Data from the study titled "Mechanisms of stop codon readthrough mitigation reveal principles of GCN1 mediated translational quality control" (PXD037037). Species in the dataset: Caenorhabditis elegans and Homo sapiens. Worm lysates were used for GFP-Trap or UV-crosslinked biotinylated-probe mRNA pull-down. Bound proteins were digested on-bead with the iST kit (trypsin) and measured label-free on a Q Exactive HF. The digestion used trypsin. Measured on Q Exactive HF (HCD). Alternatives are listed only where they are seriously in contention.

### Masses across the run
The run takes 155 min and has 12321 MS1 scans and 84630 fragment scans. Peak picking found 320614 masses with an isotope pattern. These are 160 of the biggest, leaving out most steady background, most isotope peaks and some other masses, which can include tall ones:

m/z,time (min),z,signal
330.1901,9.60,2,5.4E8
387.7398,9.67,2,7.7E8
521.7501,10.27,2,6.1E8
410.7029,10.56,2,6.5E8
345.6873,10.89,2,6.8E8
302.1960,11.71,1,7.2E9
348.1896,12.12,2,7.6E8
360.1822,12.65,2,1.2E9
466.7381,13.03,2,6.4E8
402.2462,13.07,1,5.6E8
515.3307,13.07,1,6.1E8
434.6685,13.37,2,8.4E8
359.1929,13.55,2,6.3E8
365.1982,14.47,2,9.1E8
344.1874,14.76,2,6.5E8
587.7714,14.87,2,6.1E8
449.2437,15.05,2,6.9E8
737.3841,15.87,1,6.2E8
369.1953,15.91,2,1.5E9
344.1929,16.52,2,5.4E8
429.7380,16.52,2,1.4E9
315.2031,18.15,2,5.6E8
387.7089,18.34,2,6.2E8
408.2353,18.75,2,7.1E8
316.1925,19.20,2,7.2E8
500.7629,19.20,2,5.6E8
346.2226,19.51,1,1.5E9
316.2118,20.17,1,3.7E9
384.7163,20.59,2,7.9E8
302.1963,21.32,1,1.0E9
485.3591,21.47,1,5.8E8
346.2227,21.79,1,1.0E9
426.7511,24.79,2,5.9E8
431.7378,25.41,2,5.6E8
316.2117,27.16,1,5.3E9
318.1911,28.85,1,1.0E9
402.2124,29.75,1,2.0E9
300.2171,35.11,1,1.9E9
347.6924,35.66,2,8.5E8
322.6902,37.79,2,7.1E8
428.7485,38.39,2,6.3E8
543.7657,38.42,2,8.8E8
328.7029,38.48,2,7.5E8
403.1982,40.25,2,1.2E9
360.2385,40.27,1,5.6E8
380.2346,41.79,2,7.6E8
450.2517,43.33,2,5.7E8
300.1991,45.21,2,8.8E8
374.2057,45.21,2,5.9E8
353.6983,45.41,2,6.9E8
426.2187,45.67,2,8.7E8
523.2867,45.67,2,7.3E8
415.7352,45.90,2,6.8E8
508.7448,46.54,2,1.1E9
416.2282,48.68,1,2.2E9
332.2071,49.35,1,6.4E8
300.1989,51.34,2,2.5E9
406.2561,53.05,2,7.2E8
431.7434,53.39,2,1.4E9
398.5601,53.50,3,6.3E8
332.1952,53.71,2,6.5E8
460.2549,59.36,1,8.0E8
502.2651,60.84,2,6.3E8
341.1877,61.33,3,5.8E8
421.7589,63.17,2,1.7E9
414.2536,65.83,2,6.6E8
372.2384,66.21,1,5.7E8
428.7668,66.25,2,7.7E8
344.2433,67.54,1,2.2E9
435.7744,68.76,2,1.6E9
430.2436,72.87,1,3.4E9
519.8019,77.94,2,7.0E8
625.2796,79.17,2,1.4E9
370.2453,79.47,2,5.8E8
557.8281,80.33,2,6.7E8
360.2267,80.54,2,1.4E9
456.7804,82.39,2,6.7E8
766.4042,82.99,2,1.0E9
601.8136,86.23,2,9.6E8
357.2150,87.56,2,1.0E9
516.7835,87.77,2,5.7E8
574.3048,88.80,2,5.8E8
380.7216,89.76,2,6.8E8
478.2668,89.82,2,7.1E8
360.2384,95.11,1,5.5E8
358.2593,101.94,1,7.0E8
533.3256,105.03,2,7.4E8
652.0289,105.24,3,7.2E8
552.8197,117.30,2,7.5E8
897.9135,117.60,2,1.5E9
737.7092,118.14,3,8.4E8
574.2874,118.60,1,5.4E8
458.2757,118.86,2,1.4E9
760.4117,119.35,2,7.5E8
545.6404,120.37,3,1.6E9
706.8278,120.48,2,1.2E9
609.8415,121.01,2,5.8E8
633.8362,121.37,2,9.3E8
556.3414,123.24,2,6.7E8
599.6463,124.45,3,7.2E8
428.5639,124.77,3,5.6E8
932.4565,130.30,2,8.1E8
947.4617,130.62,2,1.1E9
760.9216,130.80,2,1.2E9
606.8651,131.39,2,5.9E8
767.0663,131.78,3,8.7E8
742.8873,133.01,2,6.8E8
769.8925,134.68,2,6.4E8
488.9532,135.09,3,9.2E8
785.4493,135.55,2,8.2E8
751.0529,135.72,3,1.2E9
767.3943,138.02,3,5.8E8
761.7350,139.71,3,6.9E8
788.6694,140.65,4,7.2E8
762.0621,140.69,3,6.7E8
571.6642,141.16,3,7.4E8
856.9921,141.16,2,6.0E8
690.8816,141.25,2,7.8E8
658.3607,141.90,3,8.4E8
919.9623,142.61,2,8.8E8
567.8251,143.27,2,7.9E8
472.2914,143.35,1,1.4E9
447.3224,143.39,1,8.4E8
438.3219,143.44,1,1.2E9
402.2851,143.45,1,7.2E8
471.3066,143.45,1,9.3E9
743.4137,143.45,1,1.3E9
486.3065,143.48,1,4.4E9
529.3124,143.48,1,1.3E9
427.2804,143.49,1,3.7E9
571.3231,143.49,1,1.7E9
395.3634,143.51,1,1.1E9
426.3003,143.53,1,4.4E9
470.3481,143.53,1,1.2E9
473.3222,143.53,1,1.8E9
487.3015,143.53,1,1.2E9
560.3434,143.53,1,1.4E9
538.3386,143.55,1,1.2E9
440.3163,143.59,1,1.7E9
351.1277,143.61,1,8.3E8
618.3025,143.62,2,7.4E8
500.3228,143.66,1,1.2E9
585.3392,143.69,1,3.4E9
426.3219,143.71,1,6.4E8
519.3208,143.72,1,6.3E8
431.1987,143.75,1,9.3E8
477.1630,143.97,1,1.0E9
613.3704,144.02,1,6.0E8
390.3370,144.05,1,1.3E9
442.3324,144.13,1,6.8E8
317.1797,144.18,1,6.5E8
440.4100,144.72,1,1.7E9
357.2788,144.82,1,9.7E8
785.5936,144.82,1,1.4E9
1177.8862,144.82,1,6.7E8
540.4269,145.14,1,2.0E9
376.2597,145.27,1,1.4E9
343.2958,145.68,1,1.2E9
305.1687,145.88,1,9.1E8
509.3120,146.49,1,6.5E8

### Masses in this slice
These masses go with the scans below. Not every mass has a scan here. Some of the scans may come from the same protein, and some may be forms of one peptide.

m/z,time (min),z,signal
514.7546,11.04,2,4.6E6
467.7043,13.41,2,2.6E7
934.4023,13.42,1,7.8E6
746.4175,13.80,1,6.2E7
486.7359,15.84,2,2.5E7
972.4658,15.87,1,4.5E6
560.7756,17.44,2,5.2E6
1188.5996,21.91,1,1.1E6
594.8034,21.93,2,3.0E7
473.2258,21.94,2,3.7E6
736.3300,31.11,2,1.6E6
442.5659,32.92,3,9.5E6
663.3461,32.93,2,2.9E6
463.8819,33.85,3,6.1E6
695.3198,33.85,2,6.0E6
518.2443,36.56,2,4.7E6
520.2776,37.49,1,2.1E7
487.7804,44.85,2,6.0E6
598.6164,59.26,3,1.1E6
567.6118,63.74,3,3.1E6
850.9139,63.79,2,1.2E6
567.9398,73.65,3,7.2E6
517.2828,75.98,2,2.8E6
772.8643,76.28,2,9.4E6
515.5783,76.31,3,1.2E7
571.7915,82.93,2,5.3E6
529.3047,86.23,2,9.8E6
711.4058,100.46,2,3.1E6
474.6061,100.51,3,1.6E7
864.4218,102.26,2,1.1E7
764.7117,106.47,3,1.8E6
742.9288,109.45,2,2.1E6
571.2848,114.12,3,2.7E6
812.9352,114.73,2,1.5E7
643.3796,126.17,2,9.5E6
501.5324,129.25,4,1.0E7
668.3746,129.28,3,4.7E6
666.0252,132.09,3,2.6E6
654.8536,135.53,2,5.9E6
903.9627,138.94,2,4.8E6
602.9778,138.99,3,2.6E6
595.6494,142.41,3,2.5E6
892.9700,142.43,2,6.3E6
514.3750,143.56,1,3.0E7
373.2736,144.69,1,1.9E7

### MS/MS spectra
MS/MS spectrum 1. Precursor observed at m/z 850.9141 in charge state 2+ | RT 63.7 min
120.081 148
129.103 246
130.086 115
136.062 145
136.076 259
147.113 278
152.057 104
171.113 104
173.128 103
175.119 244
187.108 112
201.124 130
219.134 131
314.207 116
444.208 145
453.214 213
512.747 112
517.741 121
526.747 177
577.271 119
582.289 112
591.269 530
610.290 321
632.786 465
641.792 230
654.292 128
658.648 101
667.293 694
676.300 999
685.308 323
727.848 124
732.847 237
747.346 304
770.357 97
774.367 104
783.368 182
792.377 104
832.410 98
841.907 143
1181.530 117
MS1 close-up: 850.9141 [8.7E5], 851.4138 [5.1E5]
Best candidate: RVGC(cam)HHGTFETSLTV [very high, 99%]
Fragment annotation: imm(F) (120.08) | y2-H2O (201.12) | y2 (219.13) | y3-H2O (314.21) | b8-H2O²⁺ (444.21) | b8²⁺ (453.21) | b9-H2O²⁺ (517.74) | b9²⁺ (526.75) | b10²⁺ (591.27) | b5 (610.29) | b11-H2O²⁺ (632.79) | b11²⁺ (641.79) | b12-H2O²⁺ (676.30) | b12²⁺ (685.31) | b13-H2O²⁺ (732.85) | b6 (747.35) | b14-H2O²⁺ (783.37) | b14²⁺ (792.38) | prec-H2O²⁺ (841.91) | b10 (1181.53)

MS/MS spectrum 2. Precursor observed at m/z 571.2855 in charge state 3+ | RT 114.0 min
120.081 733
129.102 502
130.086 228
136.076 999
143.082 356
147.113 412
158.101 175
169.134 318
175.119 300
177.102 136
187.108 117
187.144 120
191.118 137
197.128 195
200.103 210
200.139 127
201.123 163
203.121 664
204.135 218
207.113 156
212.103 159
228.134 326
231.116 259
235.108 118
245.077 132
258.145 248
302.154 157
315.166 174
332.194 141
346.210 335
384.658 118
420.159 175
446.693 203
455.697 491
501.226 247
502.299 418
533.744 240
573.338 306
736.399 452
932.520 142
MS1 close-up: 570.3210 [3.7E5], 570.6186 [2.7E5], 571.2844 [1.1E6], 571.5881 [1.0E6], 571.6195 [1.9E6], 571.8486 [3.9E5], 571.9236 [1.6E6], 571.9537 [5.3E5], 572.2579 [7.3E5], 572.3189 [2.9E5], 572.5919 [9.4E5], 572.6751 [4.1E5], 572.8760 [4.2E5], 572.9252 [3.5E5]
Best candidate: MVAFDESPVYAGVAQK [very high, 99%]
Fragment annotation: imm(F) (120.08) | y1-H2O (129.10) | y1-NH3 (130.09) | imm(Y) (136.08) | y1 (147.11) | int. PV-CO (169.13) | int. PV (197.13) | int. AQ (200.10) | a2 (203.12) | int. YA-CO (207.11) | int. AGV (228.13) | b2 (231.12) | int. YA (235.11) | int. DE (245.08) | y2-NH3 (258.15) | b3 (302.15) | y3 (346.21) | y5 (502.30) | y6 (573.34) | y7 (736.40) | y9 (932.52)

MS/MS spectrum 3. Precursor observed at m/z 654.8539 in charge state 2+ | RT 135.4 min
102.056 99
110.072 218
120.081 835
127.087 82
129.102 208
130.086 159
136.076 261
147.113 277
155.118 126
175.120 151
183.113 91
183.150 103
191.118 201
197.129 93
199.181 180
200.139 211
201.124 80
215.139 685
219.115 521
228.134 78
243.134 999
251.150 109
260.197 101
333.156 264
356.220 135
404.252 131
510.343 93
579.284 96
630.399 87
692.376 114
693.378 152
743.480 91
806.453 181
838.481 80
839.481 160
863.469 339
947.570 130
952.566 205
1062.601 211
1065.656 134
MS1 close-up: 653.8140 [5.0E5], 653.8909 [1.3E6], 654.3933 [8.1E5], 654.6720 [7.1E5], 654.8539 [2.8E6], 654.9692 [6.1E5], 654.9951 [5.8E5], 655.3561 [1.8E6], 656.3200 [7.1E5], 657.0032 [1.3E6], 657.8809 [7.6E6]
Best candidate: FANIGASMLSGLK [very high, 99%]
Fragment annotation: imm(F) (120.08) | y1-H2O (129.10) | y1-NH3 (130.09) | y1 (147.11) | a2 (191.12) | b2 (219.12) | y2 (260.20) | b3 (333.16) | y4 (404.25) | y8 (806.45) | y9 (863.47)

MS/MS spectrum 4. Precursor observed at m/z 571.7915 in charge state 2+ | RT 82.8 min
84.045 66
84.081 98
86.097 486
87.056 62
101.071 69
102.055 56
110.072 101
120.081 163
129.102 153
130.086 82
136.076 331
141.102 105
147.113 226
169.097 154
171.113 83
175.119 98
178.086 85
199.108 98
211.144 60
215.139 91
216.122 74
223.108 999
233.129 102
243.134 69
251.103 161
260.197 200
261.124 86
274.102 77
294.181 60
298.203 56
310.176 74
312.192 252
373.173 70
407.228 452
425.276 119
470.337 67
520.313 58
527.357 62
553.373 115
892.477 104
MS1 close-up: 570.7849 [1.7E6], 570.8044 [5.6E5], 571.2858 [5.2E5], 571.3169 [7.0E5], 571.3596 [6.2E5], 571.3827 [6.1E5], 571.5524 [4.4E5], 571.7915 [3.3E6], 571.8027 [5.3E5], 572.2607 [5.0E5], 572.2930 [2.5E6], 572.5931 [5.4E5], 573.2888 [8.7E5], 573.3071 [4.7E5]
Best candidate: SYSADVLPYK [very high, 99%]
Fragment annotation: imm(K-NH3) (84.08) | imm(L/I) (86.10) | y1-H2O (129.10) | y1-NH3 (130.09) | imm(Y) (136.08) | y1 (147.11) | int. LP (211.14) | a2 (223.11) | int. PY-CO (233.13) | b2 (251.10) | int. PY (261.12) | int. SAD (274.10) | y2 (310.18) | int. SADV (373.17) | y3 (407.23) | y4 (520.31) | y8 (892.48)

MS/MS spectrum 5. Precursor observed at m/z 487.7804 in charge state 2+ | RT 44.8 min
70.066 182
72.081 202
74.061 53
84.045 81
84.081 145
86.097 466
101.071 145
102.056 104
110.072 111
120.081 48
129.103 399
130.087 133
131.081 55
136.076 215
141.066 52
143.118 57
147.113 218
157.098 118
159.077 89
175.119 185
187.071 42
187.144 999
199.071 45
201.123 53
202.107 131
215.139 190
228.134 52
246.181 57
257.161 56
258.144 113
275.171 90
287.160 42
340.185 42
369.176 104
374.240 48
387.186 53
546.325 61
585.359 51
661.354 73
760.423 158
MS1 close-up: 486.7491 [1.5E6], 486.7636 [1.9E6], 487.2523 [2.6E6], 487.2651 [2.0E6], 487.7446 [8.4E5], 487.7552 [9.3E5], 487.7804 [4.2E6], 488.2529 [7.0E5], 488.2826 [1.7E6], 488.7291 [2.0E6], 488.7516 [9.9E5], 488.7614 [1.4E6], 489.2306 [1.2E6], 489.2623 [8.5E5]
Best candidate: TIVDATVQK [very high, 99%]
Fragment annotation: imm(V) (72.08) | a1 (74.06) | imm(Q-NH3) (84.05) | imm(K-NH3) (84.08) | imm(L/I) (86.10) | imm(Q) (101.07) | y1-H2O (129.10) | y1-NH3 (130.09) | y1 (147.11) | int. DA-CO (159.08) | int. DA (187.07) | a2 (187.14) | int. TV (201.12) | b2 (215.14) | int. VQ (228.13) | y2-H2O (257.16) | y2-NH3 (258.14) | y2 (275.17) | y3 (374.24) | int. VDAT (387.19) | y5 (546.33) | y6 (661.35) | y7 (760.42)

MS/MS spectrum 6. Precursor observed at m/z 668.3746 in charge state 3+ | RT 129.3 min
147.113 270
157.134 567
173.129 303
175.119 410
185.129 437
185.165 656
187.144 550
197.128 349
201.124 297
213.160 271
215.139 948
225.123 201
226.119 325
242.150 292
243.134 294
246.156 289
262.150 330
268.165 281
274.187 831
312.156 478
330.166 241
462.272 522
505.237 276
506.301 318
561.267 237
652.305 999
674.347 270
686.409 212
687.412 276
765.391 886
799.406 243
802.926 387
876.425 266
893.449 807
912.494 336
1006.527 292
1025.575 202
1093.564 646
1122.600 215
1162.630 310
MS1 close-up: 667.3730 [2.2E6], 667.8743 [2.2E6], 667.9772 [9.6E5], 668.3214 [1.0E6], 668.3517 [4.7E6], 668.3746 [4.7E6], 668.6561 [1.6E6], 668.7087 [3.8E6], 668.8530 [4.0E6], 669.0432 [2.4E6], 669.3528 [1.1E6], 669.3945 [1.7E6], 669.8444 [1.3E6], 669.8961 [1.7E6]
Best candidate: ALTIGNTAVHLLSSHVDVR [high, 90%]
Fragment annotation: a2 (157.13) | y1 (175.12) | b2 (185.13) | b3-H2O (268.17) | y2 (274.19) | y7 (799.41) | y15²⁺ (802.93) | y8 (912.49) | y9 (1025.58) | y10 (1162.63)

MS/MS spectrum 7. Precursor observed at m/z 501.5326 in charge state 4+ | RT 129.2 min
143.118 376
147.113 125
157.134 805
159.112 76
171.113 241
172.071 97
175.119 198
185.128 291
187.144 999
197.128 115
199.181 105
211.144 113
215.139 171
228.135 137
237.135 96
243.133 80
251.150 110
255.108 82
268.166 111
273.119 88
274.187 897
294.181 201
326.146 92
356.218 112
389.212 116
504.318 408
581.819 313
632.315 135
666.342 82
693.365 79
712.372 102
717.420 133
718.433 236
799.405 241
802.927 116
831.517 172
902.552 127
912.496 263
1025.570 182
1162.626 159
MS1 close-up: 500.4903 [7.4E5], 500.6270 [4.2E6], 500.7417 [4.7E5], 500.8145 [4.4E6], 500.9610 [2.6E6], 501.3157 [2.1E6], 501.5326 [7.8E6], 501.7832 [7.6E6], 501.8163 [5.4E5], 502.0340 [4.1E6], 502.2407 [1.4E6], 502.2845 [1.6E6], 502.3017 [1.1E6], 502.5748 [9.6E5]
The same neutral mass as scan 6, in a different charge state and at about the same time. Shared peaks include scan 6's b2, y1, y2, y7, y8, y9, y10 and y15²⁺.
Best candidate: ALTIGNTAVHLLSSHVDVR [very high, 99%]
Fragment annotation: int. IG-CO (143.12) | a2 (157.13) | int. IG (171.11) | int. GN (172.07) | y1 (175.12) | b2 (185.13) | int. LT-CO (187.14) | int. LT-H2O (197.13) | int. LT (215.14) | int. VH (237.14) | int. HL (251.15) | int. GNT-H2O (255.11) | b3-H2O (268.17) | int. GNT (273.12) | y2 (274.19) | y3 (389.21) | y10²⁺ (581.82) | y6 (712.37) | y7 (799.41) | y15²⁺ (802.93) | y8 (912.50) | y9 (1025.57) | y10 (1162.63)

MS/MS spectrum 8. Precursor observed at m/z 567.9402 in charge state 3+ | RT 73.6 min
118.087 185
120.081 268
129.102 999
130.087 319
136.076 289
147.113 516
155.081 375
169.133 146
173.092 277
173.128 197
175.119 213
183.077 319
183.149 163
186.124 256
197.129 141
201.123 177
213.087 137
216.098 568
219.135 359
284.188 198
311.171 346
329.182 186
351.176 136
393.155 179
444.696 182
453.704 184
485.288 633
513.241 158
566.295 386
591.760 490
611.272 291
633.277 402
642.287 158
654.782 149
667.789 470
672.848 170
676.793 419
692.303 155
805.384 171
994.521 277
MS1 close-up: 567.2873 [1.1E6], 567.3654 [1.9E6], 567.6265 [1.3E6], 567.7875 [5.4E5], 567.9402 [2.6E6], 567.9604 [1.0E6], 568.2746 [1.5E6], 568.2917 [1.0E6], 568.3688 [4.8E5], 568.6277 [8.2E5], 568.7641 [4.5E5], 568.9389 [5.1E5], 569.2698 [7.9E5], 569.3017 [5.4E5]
Best candidate: none found

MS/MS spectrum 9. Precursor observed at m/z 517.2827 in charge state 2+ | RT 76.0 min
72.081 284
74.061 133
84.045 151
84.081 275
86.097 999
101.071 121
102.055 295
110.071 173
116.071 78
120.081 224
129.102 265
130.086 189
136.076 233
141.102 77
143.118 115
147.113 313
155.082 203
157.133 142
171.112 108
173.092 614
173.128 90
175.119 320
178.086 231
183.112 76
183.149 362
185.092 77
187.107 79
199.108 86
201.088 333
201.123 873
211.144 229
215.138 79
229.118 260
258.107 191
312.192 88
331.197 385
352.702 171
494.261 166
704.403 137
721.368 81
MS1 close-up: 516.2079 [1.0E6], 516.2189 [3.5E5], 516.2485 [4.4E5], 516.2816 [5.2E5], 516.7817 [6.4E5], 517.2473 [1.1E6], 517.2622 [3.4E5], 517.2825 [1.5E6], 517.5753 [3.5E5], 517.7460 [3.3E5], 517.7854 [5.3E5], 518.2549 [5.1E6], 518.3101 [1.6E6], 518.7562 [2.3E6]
Best candidate: DITPIYPSK [very high, 98%]
Fragment annotation: imm(T) (74.06) | imm(K-NH3) (84.08) | imm(L/I) (86.10) | y1-H2O (129.10) | y1-NH3 (130.09) | imm(Y) (136.08) | y1 (147.11) | int. TP-CO (171.11) | int. PI-CO (183.15) | int. PS (185.09) | int. TP (199.11) | a2 (201.12) | int. PI (211.14) | int. IT (215.14) | b2 (229.12) | int. ITP (312.19) | y3 (331.20) | y6²⁺ (352.70) | y4 (494.26) | y6 (704.40)

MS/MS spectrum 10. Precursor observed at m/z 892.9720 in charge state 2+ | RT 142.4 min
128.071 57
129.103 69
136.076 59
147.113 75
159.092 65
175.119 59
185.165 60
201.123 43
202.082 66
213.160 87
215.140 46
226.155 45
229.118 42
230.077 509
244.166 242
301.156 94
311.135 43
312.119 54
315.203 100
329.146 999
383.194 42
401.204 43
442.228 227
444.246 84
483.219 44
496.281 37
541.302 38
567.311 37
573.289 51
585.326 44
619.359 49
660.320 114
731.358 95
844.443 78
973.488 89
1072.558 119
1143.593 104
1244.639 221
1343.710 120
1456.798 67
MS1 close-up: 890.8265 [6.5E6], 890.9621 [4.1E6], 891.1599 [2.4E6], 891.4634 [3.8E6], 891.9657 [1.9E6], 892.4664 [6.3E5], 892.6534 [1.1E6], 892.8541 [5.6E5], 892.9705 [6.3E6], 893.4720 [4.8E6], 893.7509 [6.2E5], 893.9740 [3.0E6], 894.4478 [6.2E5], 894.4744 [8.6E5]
Best candidate: NDVLVTAVELASEEAPK [very high, 99%]
Fragment annotation: y1-H2O (129.10) | y1 (147.11) | int. VL-CO (185.17) | int. VT (201.12) | a2 (202.08) | int. VL (213.16) | y2-H2O (226.16) | int. VE (229.12) | b2 (230.08) | y2 (244.17) | b3-H2O (311.14) | b3-NH3 (312.12) | y3 (315.20) | b3 (329.15) | int. TAVE (401.20) | b4 (442.23) | y4 (444.25) | b5 (541.30) | y5 (573.29) | y6 (660.32) | y7 (731.36) | y8 (844.44) | y9 (973.49) | y10 (1072.56) | y11 (1143.59) | y12 (1244.64) | y13 (1343.71) | y14 (1456.80)

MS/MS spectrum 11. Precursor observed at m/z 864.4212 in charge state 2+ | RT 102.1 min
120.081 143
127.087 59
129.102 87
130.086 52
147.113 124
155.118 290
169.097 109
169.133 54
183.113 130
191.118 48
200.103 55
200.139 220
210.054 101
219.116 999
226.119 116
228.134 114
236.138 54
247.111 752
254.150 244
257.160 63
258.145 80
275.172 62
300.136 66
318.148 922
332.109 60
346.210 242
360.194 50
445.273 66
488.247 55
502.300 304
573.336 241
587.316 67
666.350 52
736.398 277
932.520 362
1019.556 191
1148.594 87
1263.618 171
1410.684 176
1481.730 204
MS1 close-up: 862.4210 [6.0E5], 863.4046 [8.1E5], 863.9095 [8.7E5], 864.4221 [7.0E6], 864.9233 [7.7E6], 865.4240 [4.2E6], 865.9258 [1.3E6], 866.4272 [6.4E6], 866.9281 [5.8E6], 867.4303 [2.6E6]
Relative to scan 2, this peptide measures about 15.99 Da heavier. Shared peaks include scan 2's y1, y3, y5, y6, y7 and y9. Moved by the same mass: that scan's b2 to 247.11, b3 to 318.15.
Best candidate: M(ox)VAFDESPVYAGVAQK [very high, 99%]
Fragment annotation: imm(F) (120.08) | y1-H2O (129.10) | y1-NH3 (130.09) | y1 (147.11) | b2-CH4SO (183.11) | int. AQ (200.10) | a2 (219.12) | int. AGV (228.13) | b2 (247.11) | b3-CH4SO (254.15) | y2-H2O (257.16) | y2-NH3 (258.15) | y2 (275.17) | b3-H2O (300.14) | b3 (318.15) | int. DES (332.11) | y3 (346.21) | int. PVY (360.19) | y4 (445.27) | int. PVYAG (488.25) | y5 (502.30) | y6 (573.34) | int. PVYAGV (587.32) | y7 (736.40) | y9 (932.52) | y10 (1019.56) | y11 (1148.59) | y12 (1263.62) | y13 (1410.68) | y14 (1481.73)

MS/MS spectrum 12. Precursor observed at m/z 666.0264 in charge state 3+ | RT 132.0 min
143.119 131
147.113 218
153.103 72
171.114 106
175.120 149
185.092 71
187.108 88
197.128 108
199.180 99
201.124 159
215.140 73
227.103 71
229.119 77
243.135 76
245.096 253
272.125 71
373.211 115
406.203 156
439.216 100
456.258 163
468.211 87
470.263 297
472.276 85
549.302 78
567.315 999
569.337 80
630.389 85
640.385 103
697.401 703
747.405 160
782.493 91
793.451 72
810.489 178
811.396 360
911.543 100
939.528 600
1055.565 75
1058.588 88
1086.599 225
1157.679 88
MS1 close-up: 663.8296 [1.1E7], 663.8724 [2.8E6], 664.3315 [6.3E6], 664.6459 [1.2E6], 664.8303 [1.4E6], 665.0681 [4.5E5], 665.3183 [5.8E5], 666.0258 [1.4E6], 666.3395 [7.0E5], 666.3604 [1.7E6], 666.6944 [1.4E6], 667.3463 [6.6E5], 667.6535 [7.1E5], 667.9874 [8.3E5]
Best candidate: RIADLAGIEFVPM(ox)PPPEK [very high, 99%]
Fragment annotation: int. GI-CO (143.12) | y1 (147.11) | int. GI (171.11) | y3²⁺ (187.11) | int. VP (197.13) | int. DL-CO (201.12) | int. IE-CO (215.14) | int. PE (227.10) | int. DL (229.12) | int. IE (243.14) | int. PM(ox) (245.10) | y3 (373.21) | y7²⁺ (406.20) | b4 (456.26) | y4 (470.26) | y5-H2O (549.30) | y5 (567.32) | b5 (569.34) | b6 (640.39) | b7 (697.40) | y7-CH4SO (747.41) | a8 (782.49) | b8-NH3 (793.45) | b8 (810.49) | y7 (811.40) | b9 (939.53) | b10 (1086.60)

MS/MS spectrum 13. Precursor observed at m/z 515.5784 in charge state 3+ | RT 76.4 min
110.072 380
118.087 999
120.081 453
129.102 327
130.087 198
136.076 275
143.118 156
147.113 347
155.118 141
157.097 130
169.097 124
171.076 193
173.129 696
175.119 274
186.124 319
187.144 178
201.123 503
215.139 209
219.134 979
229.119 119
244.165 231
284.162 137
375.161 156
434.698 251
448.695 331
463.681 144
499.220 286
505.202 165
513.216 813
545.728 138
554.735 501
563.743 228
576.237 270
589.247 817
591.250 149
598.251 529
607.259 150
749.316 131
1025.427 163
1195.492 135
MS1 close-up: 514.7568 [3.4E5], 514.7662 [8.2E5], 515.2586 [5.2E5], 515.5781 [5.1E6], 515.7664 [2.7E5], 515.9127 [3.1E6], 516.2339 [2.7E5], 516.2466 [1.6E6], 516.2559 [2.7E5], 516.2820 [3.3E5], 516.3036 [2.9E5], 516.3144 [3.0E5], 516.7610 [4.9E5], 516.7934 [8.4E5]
Against scan 1, this peptide measures about 156.10 Da lighter. The peaks in common include that scan's y2. Moved by the same mass, divided by the ion's charge: that scan's b6 to 591.25 (b5 here), b8²⁺ to 375.16 (b7²⁺ here), b9²⁺ to 448.70 (b8²⁺ here), b10 to 1025.43 (b9 here), b10²⁺ to 513.22 (b9²⁺ here).
Best candidate: VGC(cam)HHGTFETSLTV [very high, 99%]
Fragment annotation: imm(H) (110.07) | y1 (118.09) | imm(F) (120.08) | a2 (129.10) | b2 (157.10) | int. LT-CO (187.14) | y2-H2O (201.12) | int. LT (215.14) | y2 (219.13) | b7²⁺ (375.16) | b8²⁺ (448.70) | b9²⁺ (513.22) | b10-H2O²⁺ (554.74) | b10²⁺ (563.74) | b5 (591.25) | b11-H2O²⁺ (598.25) | b11²⁺ (607.26) | b7 (749.32) | b9 (1025.43) | b11-H2O (1195.49)

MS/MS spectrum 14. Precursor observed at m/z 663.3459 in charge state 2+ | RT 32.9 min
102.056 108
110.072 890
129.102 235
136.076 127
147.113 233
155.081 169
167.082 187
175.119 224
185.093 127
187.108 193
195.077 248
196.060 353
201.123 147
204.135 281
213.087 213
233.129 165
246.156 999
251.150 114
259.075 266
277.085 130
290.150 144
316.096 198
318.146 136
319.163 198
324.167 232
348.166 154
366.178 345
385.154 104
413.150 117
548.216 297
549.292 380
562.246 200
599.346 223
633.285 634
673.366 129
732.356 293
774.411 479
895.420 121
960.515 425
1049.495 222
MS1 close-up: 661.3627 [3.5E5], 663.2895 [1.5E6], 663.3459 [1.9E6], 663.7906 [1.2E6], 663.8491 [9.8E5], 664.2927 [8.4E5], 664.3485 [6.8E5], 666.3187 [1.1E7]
Best candidate: DLHK(cm)TNVVDAR [moderate, 75%]
Fragment annotation: imm(H) (110.07) | y1 (175.12) | a2 (201.12) | y2 (246.16) | b3-H2O (348.17) | b3 (366.18) | y9²⁺ (549.29) | y6 (673.37) | y7 (774.41) | y8 (960.52)

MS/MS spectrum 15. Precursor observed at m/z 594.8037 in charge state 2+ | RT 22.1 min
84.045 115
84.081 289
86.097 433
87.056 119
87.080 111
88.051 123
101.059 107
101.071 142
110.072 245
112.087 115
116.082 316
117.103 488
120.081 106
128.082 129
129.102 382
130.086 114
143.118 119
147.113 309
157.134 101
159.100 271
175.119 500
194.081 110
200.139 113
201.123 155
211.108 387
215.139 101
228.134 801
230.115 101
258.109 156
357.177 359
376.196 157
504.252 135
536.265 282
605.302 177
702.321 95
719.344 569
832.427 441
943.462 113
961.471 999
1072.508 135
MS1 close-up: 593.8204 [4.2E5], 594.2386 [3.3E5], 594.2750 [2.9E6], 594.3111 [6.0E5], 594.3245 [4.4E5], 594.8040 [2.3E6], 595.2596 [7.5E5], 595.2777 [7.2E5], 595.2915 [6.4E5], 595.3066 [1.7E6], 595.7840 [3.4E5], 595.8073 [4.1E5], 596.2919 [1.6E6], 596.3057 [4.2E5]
Best candidate: VQEINTQSNR [very high, 99%]
Fragment annotation: imm(E-H2O) (84.05) | imm(L/I) (86.10) | imm(N) (87.06) | imm(Q) (101.07) | imm(R-NH3) (112.09) | y1 (175.12) | a2 (200.14) | b2-NH3 (211.11) | b2 (228.13) | int. TQ (230.12) | int. QE (258.11) | b3 (357.18) | y3 (376.20) | y4 (504.25) | y9-H2O²⁺ (536.27) | y5 (605.30) | y6-NH3 (702.32) | y6 (719.34) | y7 (832.43) | y8-H2O (943.46) | y8 (961.47) | y9-NH3 (1072.51)

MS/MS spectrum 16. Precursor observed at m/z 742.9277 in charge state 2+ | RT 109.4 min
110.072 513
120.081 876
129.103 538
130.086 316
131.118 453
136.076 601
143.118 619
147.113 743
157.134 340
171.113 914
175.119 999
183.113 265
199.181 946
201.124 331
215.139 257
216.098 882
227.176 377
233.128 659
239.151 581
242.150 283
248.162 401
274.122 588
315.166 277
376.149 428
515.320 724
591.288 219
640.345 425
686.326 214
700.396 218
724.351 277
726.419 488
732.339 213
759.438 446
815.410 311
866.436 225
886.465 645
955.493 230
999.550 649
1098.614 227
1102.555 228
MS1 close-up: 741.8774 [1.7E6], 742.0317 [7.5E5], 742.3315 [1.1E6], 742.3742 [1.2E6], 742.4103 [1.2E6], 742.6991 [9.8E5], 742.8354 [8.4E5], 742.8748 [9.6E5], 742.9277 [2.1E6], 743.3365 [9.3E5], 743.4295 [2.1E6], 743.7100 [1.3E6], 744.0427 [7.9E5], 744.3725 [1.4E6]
Best candidate: VRIELDQETLLR [low, 60%]
Fragment annotation: y1 (175.12) | b2-NH3 (239.15) | b6 (726.42) | y6 (759.44)

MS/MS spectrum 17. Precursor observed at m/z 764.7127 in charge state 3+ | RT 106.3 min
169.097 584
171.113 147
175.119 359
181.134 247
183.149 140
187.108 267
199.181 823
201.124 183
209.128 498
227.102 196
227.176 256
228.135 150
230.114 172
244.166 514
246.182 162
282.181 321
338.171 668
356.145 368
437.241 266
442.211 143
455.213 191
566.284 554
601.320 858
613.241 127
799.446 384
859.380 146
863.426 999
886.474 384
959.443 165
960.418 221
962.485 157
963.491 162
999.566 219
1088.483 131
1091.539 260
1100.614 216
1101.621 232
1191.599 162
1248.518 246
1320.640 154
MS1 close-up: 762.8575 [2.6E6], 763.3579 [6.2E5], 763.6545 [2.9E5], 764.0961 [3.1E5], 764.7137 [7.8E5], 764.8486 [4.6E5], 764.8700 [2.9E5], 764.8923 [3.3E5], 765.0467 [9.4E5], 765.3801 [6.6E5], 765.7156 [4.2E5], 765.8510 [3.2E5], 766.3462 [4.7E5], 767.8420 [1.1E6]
Best candidate: LIGW(diox)RPTDYQENSVPEEVK [very low, 30%]
Fragment annotation: a2 (199.18) | b2 (227.18) | y2 (246.18) | y5 (601.32) | b16²⁺ (959.44)

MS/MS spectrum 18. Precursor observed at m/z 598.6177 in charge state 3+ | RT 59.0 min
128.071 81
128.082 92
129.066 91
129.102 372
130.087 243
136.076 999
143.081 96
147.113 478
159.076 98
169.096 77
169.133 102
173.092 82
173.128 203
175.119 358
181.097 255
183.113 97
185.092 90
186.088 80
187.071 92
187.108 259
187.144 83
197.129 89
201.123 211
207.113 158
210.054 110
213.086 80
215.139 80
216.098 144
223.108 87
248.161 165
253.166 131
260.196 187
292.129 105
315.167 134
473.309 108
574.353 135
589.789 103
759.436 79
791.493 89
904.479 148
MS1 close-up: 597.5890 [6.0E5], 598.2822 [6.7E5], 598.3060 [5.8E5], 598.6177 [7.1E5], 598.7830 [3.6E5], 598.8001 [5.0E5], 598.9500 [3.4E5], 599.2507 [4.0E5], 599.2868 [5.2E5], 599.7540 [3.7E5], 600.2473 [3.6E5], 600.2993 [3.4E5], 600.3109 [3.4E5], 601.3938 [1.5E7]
Best candidate: none found

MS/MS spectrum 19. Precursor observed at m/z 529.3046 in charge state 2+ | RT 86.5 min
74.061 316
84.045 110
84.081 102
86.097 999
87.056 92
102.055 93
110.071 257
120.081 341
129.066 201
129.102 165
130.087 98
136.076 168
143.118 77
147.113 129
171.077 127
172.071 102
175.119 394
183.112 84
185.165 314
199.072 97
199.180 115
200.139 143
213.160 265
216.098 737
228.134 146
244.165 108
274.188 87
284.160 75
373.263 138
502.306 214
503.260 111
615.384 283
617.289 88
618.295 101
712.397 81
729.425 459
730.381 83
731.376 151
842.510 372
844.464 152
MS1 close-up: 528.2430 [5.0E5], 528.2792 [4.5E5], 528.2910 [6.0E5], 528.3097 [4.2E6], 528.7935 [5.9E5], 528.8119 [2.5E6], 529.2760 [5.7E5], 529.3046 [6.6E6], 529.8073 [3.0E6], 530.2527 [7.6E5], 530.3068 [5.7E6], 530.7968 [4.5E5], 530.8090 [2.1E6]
Best candidate: TNLNLEVVR [very high, 99%]
Fragment annotation: a1 (74.06) | imm(E-H2O) (84.05) | imm(L/I) (86.10) | imm(N) (87.06) | imm(E) (102.06) | y1 (175.12) | b2-NH3 (199.07) | int. NL-CO (200.14) | b2 (216.10) | int. NL (228.13) | y2 (274.19) | y5 (615.38) | y6-NH3 (712.40) | y6 (729.43) | y7 (842.51)

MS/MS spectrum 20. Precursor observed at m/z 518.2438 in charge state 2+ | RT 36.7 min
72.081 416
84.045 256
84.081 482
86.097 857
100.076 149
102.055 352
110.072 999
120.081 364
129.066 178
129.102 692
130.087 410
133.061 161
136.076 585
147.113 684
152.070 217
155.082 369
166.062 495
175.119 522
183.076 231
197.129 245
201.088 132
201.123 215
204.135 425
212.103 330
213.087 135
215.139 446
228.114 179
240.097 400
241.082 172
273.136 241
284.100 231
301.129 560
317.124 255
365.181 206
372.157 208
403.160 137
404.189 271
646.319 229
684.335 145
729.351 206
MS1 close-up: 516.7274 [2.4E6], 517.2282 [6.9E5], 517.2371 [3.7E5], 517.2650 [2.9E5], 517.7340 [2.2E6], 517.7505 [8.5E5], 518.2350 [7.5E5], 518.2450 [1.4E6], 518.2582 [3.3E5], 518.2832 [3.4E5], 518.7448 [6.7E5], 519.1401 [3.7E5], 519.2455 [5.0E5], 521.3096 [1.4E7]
Best candidate: EIM(ox)ELNDR [high, 90%]
Fragment annotation: imm(E-H2O) (84.05) | imm(L/I) (86.10) | a1 (102.06) | y1 (175.12) | a2 (215.14) | b3-H2O (372.16) | y3 (404.19) | y5 (646.32) | y6-CH4SO (729.35)

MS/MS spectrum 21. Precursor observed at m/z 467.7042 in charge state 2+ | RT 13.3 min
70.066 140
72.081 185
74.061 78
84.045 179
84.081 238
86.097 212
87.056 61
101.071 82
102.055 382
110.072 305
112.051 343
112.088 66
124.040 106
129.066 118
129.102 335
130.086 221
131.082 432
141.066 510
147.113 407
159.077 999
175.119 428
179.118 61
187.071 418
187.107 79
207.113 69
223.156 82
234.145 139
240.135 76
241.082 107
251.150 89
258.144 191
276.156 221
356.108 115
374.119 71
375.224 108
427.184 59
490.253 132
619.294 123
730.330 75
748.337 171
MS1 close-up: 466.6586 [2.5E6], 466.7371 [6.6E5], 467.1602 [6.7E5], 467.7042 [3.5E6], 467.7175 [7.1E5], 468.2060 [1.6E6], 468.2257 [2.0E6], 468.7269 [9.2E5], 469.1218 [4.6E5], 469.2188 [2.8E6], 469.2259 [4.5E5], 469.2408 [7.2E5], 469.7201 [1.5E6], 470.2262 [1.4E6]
Best candidate: GEEEDVEK [very high, 98%]
Fragment annotation: imm(V) (72.08) | imm(E-H2O) (84.05) | imm(K-NH3) (84.08) | imm(E) (102.06) | y1-H2O (129.10) | y1-NH3 (130.09) | y1 (147.11) | a2 (159.08) | b2 (187.07) | y2-H2O (258.14) | y2 (276.16) | int. EED-H2O (356.11) | int. EED (374.12) | y3 (375.22) | y4 (490.25) | y5 (619.29) | y6-H2O (730.33) | y6 (748.34)

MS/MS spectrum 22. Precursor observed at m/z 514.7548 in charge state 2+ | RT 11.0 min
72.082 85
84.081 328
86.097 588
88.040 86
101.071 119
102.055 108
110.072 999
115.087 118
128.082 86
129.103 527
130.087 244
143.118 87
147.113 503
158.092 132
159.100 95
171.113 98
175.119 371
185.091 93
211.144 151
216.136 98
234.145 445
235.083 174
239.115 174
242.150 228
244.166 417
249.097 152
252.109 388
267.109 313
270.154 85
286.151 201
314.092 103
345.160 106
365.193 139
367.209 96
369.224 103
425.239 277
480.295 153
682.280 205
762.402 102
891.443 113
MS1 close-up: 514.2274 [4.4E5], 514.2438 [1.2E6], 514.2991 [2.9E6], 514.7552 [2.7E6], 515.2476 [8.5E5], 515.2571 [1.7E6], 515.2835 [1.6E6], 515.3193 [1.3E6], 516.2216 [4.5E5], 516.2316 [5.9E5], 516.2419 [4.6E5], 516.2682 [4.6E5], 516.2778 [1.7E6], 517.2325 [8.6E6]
Best candidate: HEEATGGISK [very high, 99%]
Fragment annotation: imm(K-NH3) (84.08) | imm(L/I) (86.10) | imm(E) (102.06) | imm(H) (110.07) | y1-H2O (129.10) | y1-NH3 (130.09) | int. GI-CO (143.12) | y1 (147.11) | int. GI (171.11) | y2-H2O (216.14) | y2 (234.15) | a2 (239.12) | b2-H2O (249.10) | b2 (267.11) | b7 (682.28) | y8 (762.40) | y9 (891.44)

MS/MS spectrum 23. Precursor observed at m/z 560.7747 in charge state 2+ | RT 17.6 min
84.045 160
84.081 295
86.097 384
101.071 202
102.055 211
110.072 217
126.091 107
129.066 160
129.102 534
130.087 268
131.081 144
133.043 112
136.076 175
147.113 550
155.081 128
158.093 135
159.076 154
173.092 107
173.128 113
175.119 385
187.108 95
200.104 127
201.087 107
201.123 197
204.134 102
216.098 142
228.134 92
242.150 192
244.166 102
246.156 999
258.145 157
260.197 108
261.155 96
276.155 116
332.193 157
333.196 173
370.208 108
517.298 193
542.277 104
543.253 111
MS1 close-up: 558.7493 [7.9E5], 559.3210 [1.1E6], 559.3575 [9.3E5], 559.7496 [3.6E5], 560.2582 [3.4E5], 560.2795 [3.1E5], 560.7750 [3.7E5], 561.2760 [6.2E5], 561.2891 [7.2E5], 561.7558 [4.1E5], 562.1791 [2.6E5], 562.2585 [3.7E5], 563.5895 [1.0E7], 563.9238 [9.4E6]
Best candidate: TNC(cam)IQTAQGK [high, 90%]
Fragment annotation: imm(Q-NH3) (84.05) | imm(K-NH3) (84.08) | imm(L/I) (86.10) | imm(Q) (101.07) | y1-H2O (129.10) | y1-NH3 (130.09) | imm(C(cam)) (133.04) | y1 (147.11) | y2-NH3 (187.11) | y2 (204.13) | b2 (216.10) | y3 (332.19)

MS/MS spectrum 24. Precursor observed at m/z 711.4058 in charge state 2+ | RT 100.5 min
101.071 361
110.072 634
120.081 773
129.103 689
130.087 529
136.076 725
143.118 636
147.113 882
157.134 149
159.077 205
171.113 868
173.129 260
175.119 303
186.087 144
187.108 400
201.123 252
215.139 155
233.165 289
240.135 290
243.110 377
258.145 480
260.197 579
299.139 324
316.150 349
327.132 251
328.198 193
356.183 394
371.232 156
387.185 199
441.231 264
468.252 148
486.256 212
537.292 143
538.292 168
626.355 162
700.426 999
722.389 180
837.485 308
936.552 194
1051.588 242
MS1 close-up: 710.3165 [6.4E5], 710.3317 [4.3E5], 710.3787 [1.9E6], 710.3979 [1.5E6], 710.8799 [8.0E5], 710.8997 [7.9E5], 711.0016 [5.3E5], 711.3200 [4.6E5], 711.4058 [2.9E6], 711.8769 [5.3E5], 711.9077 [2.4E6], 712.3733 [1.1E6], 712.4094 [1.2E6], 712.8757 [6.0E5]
Best candidate: VASLDVHPTIELK [very high, 99%]
Fragment annotation: imm(H) (110.07) | y1-H2O (129.10) | y1-NH3 (130.09) | a2 (143.12) | y1 (147.11) | int. AS (159.08) | b2 (171.11) | int. SL-CO (173.13) | int. SL (201.12) | int. TI (215.14) | b3-H2O (240.14) | b3 (258.15) | y2 (260.20) | int. SLD (316.15) | b4 (371.23) | b5 (486.26) | y11²⁺ (626.36) | y6 (700.43) | b7 (722.39) | y7 (837.49) | y8 (936.55) | y9 (1051.59)

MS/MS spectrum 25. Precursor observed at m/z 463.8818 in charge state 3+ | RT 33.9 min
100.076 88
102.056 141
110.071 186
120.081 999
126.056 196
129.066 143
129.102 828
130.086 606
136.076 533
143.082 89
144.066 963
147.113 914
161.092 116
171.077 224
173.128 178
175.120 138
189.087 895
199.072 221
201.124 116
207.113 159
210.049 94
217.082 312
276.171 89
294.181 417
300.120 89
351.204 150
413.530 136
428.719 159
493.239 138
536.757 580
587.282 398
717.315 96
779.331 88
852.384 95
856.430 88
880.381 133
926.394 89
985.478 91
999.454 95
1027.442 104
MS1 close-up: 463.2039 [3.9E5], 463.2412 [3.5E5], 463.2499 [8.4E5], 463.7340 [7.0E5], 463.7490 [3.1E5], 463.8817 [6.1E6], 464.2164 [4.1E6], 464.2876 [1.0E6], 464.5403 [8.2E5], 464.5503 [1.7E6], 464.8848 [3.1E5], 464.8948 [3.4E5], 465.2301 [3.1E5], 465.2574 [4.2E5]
Best candidate: DTTSENREYFK [very high, 99%]
Fragment annotation: imm(E) (102.06) | imm(F) (120.08) | y1-H2O (129.10) | y1-NH3 (130.09) | imm(Y) (136.08) | y1 (147.11) | a2 (189.09) | b2-H2O (199.07) | b2 (217.08) | y2-H2O (276.17) | y2 (294.18) | b3-H2O (300.12) | y6²⁺ (428.72) | y7²⁺ (493.24) | y8²⁺ (536.76) | y9²⁺ (587.28) | y6 (856.43) | y7 (985.48)

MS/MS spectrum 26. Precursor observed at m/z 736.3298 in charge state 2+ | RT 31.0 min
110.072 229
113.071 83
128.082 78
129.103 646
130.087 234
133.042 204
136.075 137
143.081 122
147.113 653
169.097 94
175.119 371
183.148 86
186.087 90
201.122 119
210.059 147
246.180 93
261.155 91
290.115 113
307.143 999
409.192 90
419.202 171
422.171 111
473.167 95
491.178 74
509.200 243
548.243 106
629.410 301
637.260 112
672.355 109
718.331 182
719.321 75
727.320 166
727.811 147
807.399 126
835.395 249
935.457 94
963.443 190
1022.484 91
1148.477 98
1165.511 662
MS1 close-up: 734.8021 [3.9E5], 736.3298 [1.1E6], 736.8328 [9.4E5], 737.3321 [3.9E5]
Best candidate: RFDESTVQSDC(cam)K [very high, 99%]
Fragment annotation: y1-H2O (129.10) | y1-NH3 (130.09) | imm(C(cam)) (133.04) | y1 (147.11) | int. TV (201.12) | y2-NH3 (290.12) | y2 (307.14) | b7-H2O²⁺ (409.19) | b3 (419.20) | y3 (422.17) | y4 (509.20) | b4 (548.24) | y5 (637.26) | prec-H2O²⁺ (727.32) | prec-NH3²⁺ (727.81) | a7 (807.40) | b7 (835.40) | a8 (935.46) | b8 (963.44) | b10-NH3 (1148.48) | b10 (1165.51)

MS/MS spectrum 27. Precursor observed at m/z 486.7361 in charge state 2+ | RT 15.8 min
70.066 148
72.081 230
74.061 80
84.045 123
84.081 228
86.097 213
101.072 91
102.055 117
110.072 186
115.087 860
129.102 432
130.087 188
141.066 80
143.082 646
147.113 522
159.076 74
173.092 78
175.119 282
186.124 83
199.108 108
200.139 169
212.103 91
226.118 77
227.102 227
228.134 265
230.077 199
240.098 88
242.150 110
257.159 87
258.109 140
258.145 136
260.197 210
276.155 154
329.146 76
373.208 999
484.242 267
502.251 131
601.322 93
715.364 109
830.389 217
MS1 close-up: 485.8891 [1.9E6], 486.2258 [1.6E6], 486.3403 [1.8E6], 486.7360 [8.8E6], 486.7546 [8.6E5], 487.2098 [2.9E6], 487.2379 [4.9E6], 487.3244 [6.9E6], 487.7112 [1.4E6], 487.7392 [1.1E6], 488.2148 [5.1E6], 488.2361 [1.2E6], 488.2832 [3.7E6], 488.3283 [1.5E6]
Best candidate: AADNVEPEK [very high, 99%]
Fragment annotation: imm(P) (70.07) | imm(V) (72.08) | imm(E-H2O) (84.05) | imm(K-NH3) (84.08) | imm(E) (102.06) | a2 (115.09) | y1-H2O (129.10) | y1-NH3 (130.09) | b2 (143.08) | y1 (147.11) | int. EP-CO (199.11) | int. EP (227.10) | int. DN (230.08) | b3-H2O (240.10) | b3 (258.11) | y2-H2O (258.15) | y2 (276.16) | int. DNV (329.15) | y3 (373.21) | y4-H2O (484.24) | y4 (502.25) | y5 (601.32) | y6 (715.36) | y7 (830.39)

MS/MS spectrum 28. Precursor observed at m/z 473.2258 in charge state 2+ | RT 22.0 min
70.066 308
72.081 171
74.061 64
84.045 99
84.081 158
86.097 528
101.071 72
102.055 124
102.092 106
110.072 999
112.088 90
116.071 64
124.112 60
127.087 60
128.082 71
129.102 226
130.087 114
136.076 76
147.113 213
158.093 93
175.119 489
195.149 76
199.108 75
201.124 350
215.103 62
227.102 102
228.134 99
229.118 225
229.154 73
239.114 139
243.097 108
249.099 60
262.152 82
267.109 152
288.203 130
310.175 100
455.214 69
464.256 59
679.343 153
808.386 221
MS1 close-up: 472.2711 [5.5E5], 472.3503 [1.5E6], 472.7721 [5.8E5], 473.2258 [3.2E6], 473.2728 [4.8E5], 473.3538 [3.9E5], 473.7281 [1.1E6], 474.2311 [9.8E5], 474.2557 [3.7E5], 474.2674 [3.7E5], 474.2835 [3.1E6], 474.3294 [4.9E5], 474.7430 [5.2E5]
Best candidate: HEEFVER [high, 90%]
Fragment annotation: imm(V) (72.08) | imm(E-H2O) (84.05) | imm(E) (102.06) | imm(H) (110.07) | imm(R-NH3) (112.09) | y1-NH3 (158.09) | y1 (175.12) | a2 (239.11) | b2-H2O (249.10) | b2 (267.11) | y5 (679.34) | y6 (808.39)

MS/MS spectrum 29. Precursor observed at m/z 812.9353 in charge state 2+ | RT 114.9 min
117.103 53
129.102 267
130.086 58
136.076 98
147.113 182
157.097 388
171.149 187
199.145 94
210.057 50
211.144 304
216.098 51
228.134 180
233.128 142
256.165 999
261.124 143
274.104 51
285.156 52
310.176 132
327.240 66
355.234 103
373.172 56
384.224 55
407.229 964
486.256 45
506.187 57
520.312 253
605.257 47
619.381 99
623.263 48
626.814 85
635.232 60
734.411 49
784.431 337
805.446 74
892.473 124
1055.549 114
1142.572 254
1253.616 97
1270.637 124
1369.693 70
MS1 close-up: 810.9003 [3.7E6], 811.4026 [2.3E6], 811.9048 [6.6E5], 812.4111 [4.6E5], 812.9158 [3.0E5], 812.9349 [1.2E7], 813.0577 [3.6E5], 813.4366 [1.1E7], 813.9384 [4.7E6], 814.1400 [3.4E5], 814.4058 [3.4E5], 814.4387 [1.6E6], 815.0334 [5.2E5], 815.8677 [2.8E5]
Compared with scan 4, the neutral mass is about 482.29 Da heavier. Recurring here: that scan's y1, y2, y3, y4 and y8.
Best candidate: GVVVQSYSADVLPYK [very high, 99%]
Fragment annotation: a2 (129.10) | y1-NH3 (130.09) | imm(Y) (136.08) | y1 (147.11) | b2 (157.10) | int. VV-CO (171.15) | int. VV (199.15) | int. LP (211.14) | int. QS (216.10) | int. VQ (228.13) | int. PY-CO (233.13) | b3 (256.17) | int. PY (261.12) | int. SAD (274.10) | y2 (310.18) | a4 (327.24) | b4 (355.23) | int. SADV (373.17) | y3 (407.23) | y4 (520.31) | y5 (619.38) | y11-H2O²⁺ (626.81) | y6 (734.41) | y7 (805.45) | y8 (892.47) | y9 (1055.55) | y10 (1142.57) | y11-NH3 (1253.62) | y11 (1270.64) | y12 (1369.69)

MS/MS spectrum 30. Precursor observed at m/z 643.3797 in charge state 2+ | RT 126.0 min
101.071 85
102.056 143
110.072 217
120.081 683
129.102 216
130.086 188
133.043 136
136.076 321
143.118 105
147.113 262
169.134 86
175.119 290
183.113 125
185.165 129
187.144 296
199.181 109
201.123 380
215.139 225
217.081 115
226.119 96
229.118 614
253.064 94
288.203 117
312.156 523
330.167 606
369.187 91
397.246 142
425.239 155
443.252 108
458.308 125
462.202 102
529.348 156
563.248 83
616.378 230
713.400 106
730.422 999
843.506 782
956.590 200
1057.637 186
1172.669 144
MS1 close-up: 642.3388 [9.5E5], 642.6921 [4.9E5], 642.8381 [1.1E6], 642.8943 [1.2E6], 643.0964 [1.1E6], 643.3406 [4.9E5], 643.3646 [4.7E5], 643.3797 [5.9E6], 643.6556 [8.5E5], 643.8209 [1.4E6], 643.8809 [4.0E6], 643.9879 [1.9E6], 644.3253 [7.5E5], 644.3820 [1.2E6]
Best candidate: IDTLINSAGILR [very high, 99%]
Fragment annotation: y1 (175.12) | int. TL-CO (187.14) | a2 (201.12) | int. TL (215.14) | int. DT (217.08) | b2 (229.12) | y2 (288.20) | b3-H2O (312.16) | b3 (330.17) | b4-H2O (425.24) | b4 (443.25) | y4 (458.31) | y5 (529.35) | y6 (616.38) | y7-NH3 (713.40) | y7 (730.42) | y8 (843.51) | y9 (956.59) | y10 (1057.64) | y11 (1172.67)

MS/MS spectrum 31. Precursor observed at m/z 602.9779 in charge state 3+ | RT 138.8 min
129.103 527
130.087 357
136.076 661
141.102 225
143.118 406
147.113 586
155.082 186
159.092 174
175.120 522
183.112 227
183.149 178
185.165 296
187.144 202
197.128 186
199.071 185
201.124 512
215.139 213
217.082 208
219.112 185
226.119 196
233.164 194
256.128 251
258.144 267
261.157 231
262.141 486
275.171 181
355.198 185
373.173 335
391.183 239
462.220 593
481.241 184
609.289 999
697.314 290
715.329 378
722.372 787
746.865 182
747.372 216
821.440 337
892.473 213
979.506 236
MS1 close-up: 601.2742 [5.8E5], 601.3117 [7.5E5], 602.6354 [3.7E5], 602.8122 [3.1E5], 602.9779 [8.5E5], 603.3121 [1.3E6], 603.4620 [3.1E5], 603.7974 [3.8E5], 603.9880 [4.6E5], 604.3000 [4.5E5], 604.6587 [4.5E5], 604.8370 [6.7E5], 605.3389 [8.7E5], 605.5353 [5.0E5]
Best candidate: PGTVGSSELSAVIFAEDK [very high, 99%]
Fragment annotation: y1-H2O (129.10) | y1-NH3 (130.09) | y1 (147.11) | b2 (155.08) | int. TV-H2O (183.11) | int. SE-H2O (199.07) | int. TV (201.12) | int. SE (217.08) | int. FA (219.11) | int. IF-CO (233.16) | b3 (256.13) | int. GTV (258.14) | int. IF (261.16) | y2 (262.14) | b4 (355.20) | y3-H2O (373.17) | y3 (391.18) | y4 (462.22) | b6-H2O (481.24) | y5 (609.29) | b8-H2O (697.31) | b8 (715.33) | y6 (722.37) | y7 (821.44) | y8 (892.47) | y9 (979.51)

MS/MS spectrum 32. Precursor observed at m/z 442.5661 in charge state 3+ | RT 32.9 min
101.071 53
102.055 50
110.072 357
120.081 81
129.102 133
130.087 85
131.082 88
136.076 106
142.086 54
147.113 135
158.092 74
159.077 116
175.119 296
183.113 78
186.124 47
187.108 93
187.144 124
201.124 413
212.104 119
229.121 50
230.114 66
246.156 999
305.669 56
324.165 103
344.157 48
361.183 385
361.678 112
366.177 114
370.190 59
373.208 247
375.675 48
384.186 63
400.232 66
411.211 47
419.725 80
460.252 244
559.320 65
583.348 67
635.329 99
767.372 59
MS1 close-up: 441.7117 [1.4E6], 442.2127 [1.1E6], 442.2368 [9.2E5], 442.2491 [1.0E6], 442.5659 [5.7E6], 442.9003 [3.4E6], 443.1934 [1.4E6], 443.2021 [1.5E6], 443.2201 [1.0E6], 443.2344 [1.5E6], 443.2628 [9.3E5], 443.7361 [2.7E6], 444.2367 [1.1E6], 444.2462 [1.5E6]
Best candidate: DLHK(cm)TNVVDAR [moderate, 70%]
Fragment annotation: imm(H) (110.07) | y1-NH3 (158.09) | y1 (175.12) | a2 (201.12) | b2 (229.12) | y2 (246.16) | int. HK(cm) (324.17) | y3-NH3 (344.16) | y3 (361.18) | b3 (366.18) | b6-NH3²⁺ (375.68) | b6²⁺ (384.19) | y4 (460.25) | y5 (559.32) | b6 (767.37)

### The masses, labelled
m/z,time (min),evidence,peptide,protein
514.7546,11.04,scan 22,HEEATGGISK,C29F5.1
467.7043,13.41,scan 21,GEEEDVEK,C46C2.2
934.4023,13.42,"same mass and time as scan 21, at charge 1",GEEEDVEK,C46C2.2
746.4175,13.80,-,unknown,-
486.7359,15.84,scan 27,AADNVEPEK,C46C2.2
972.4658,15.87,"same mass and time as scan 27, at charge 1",AADNVEPEK,C46C2.2
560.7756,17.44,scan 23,TNC(cam)IQTAQGK,C46C2.2
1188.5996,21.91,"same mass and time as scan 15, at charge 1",VQEINTQSNR,mua-6
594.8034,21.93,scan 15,VQEINTQSNR,mua-6
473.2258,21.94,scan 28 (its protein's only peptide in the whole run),HEEFVER,DUF4440 domain-containing protein (O01516) (rests on one peptide)
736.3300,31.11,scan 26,RFDESTVQSDC(cam)K,Heat shock protein 70 (G5ECU5)
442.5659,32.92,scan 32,DLHK(cm)TNVVDAR (uncertain),"stha-3, if the peptide is right"
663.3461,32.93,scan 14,DLHK(cm)TNVVDAR (uncertain),"stha-3, if the peptide is right"
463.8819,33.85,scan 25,DTTSENREYFK,mua-6 (or a close relative)
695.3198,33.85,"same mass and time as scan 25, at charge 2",DTTSENREYFK,mua-6 (or a close relative)
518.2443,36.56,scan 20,EIM(ox)ELNDR,mua-6
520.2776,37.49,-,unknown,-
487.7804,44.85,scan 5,TIVDATVQK,"DeHydrogenases, Short chain (Q8MXS8)"
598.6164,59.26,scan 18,unknown,-
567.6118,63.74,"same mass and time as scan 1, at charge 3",RVGC(cam)HHGTFETSLTV,stha-3
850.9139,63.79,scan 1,RVGC(cam)HHGTFETSLTV,stha-3
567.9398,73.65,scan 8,unknown,-
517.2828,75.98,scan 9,DITPIYPSK,fnta-1
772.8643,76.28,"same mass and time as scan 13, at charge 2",VGC(cam)HHGTFETSLTV,stha-3
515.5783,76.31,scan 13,VGC(cam)HHGTFETSLTV,stha-3
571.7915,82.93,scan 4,SYSADVLPYK,cisd-3.2
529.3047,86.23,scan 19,TNLNLEVVR,Mitochondrial import inner membrane translocase subunit Tim21 (O62198)
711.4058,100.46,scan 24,VASLDVHPTIELK,npp-12
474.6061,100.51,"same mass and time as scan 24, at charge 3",VASLDVHPTIELK,npp-12
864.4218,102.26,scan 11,M(ox)VAFDESPVYAGVAQK,cisd-3.2
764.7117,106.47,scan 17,LIGW(diox)RPTDYQENSVPEEVK (only a guess),"nkb-1, if the peptide is right"
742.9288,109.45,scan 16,VRIELDQETLLR (uncertain),"mua-6, if the peptide is right"
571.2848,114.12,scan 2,MVAFDESPVYAGVAQK,cisd-3.2
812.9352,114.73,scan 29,GVVVQSYSADVLPYK,cisd-3.2
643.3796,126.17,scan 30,IDTLINSAGILR,"DeHydrogenases, Short chain (Q8MXS8)"
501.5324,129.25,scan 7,ALTIGNTAVHLLSSHVDVR,npp-12
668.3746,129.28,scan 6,ALTIGNTAVHLLSSHVDVR,npp-12
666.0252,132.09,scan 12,RIADLAGIEFVPM(ox)PPPEK,C46C2.2
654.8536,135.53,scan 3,FANIGASMLSGLK,C46C2.2
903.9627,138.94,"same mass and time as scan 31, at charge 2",PGTVGSSELSAVIFAEDK,npp-12
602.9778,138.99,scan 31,PGTVGSSELSAVIFAEDK,npp-12
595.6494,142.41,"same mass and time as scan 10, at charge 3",NDVLVTAVELASEEAPK,"DeHydrogenases, Short chain (Q8MXS8)"
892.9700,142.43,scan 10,NDVLVTAVELASEEAPK,"DeHydrogenases, Short chain (Q8MXS8)"
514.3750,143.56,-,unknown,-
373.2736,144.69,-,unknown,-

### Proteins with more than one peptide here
- Scans 1 and 13: 2 peptides of Conserved secreted protein (stha-3, Q9XWS6). These scans cover residues 151-165 of its 165 residues. Scans 14 and 32 may belong here too.
- Scans 2, 4, 11 and 29: 3 peptides of Iron-binding zinc finger CDGSH type domain-containing protein (cisd-3.2, Q9BKQ9). These scans cover residues 25-39 and 130-145 of its 156 residues.
- Scans 3, 12, 21, 23 and 27: 5 peptides of Major facilitator superfamily (MFS) profile domain-containing protein (C46C2.2, Q18655). These scans cover residues 41-50, 263-289, 440-452 and 512-519 of its 520 residues.
- Scans 5, 10 and 30: 3 peptides of DeHydrogenases, Short chain (CELE_Y47G6A.22, Q8MXS8). These scans cover residues 53-78 and 82-93 of its 254 residues.
- Scans 6, 7, 24 and 31: 3 peptides of BIG2 domain-containing protein (npp-12, P91495). These scans cover residues 84-101, 297-315 and 1286-1298 of its 1847 residues.
- Scans 15, 20 and 25: 3 peptides of Intermediate filament protein ifa-2 (mua-6, O02365). These scans cover residues 74-81, 265-275 and 308-317 of its 581 residues. 1 of the peptides could also come from a close relative. Scan 16 may belong here too.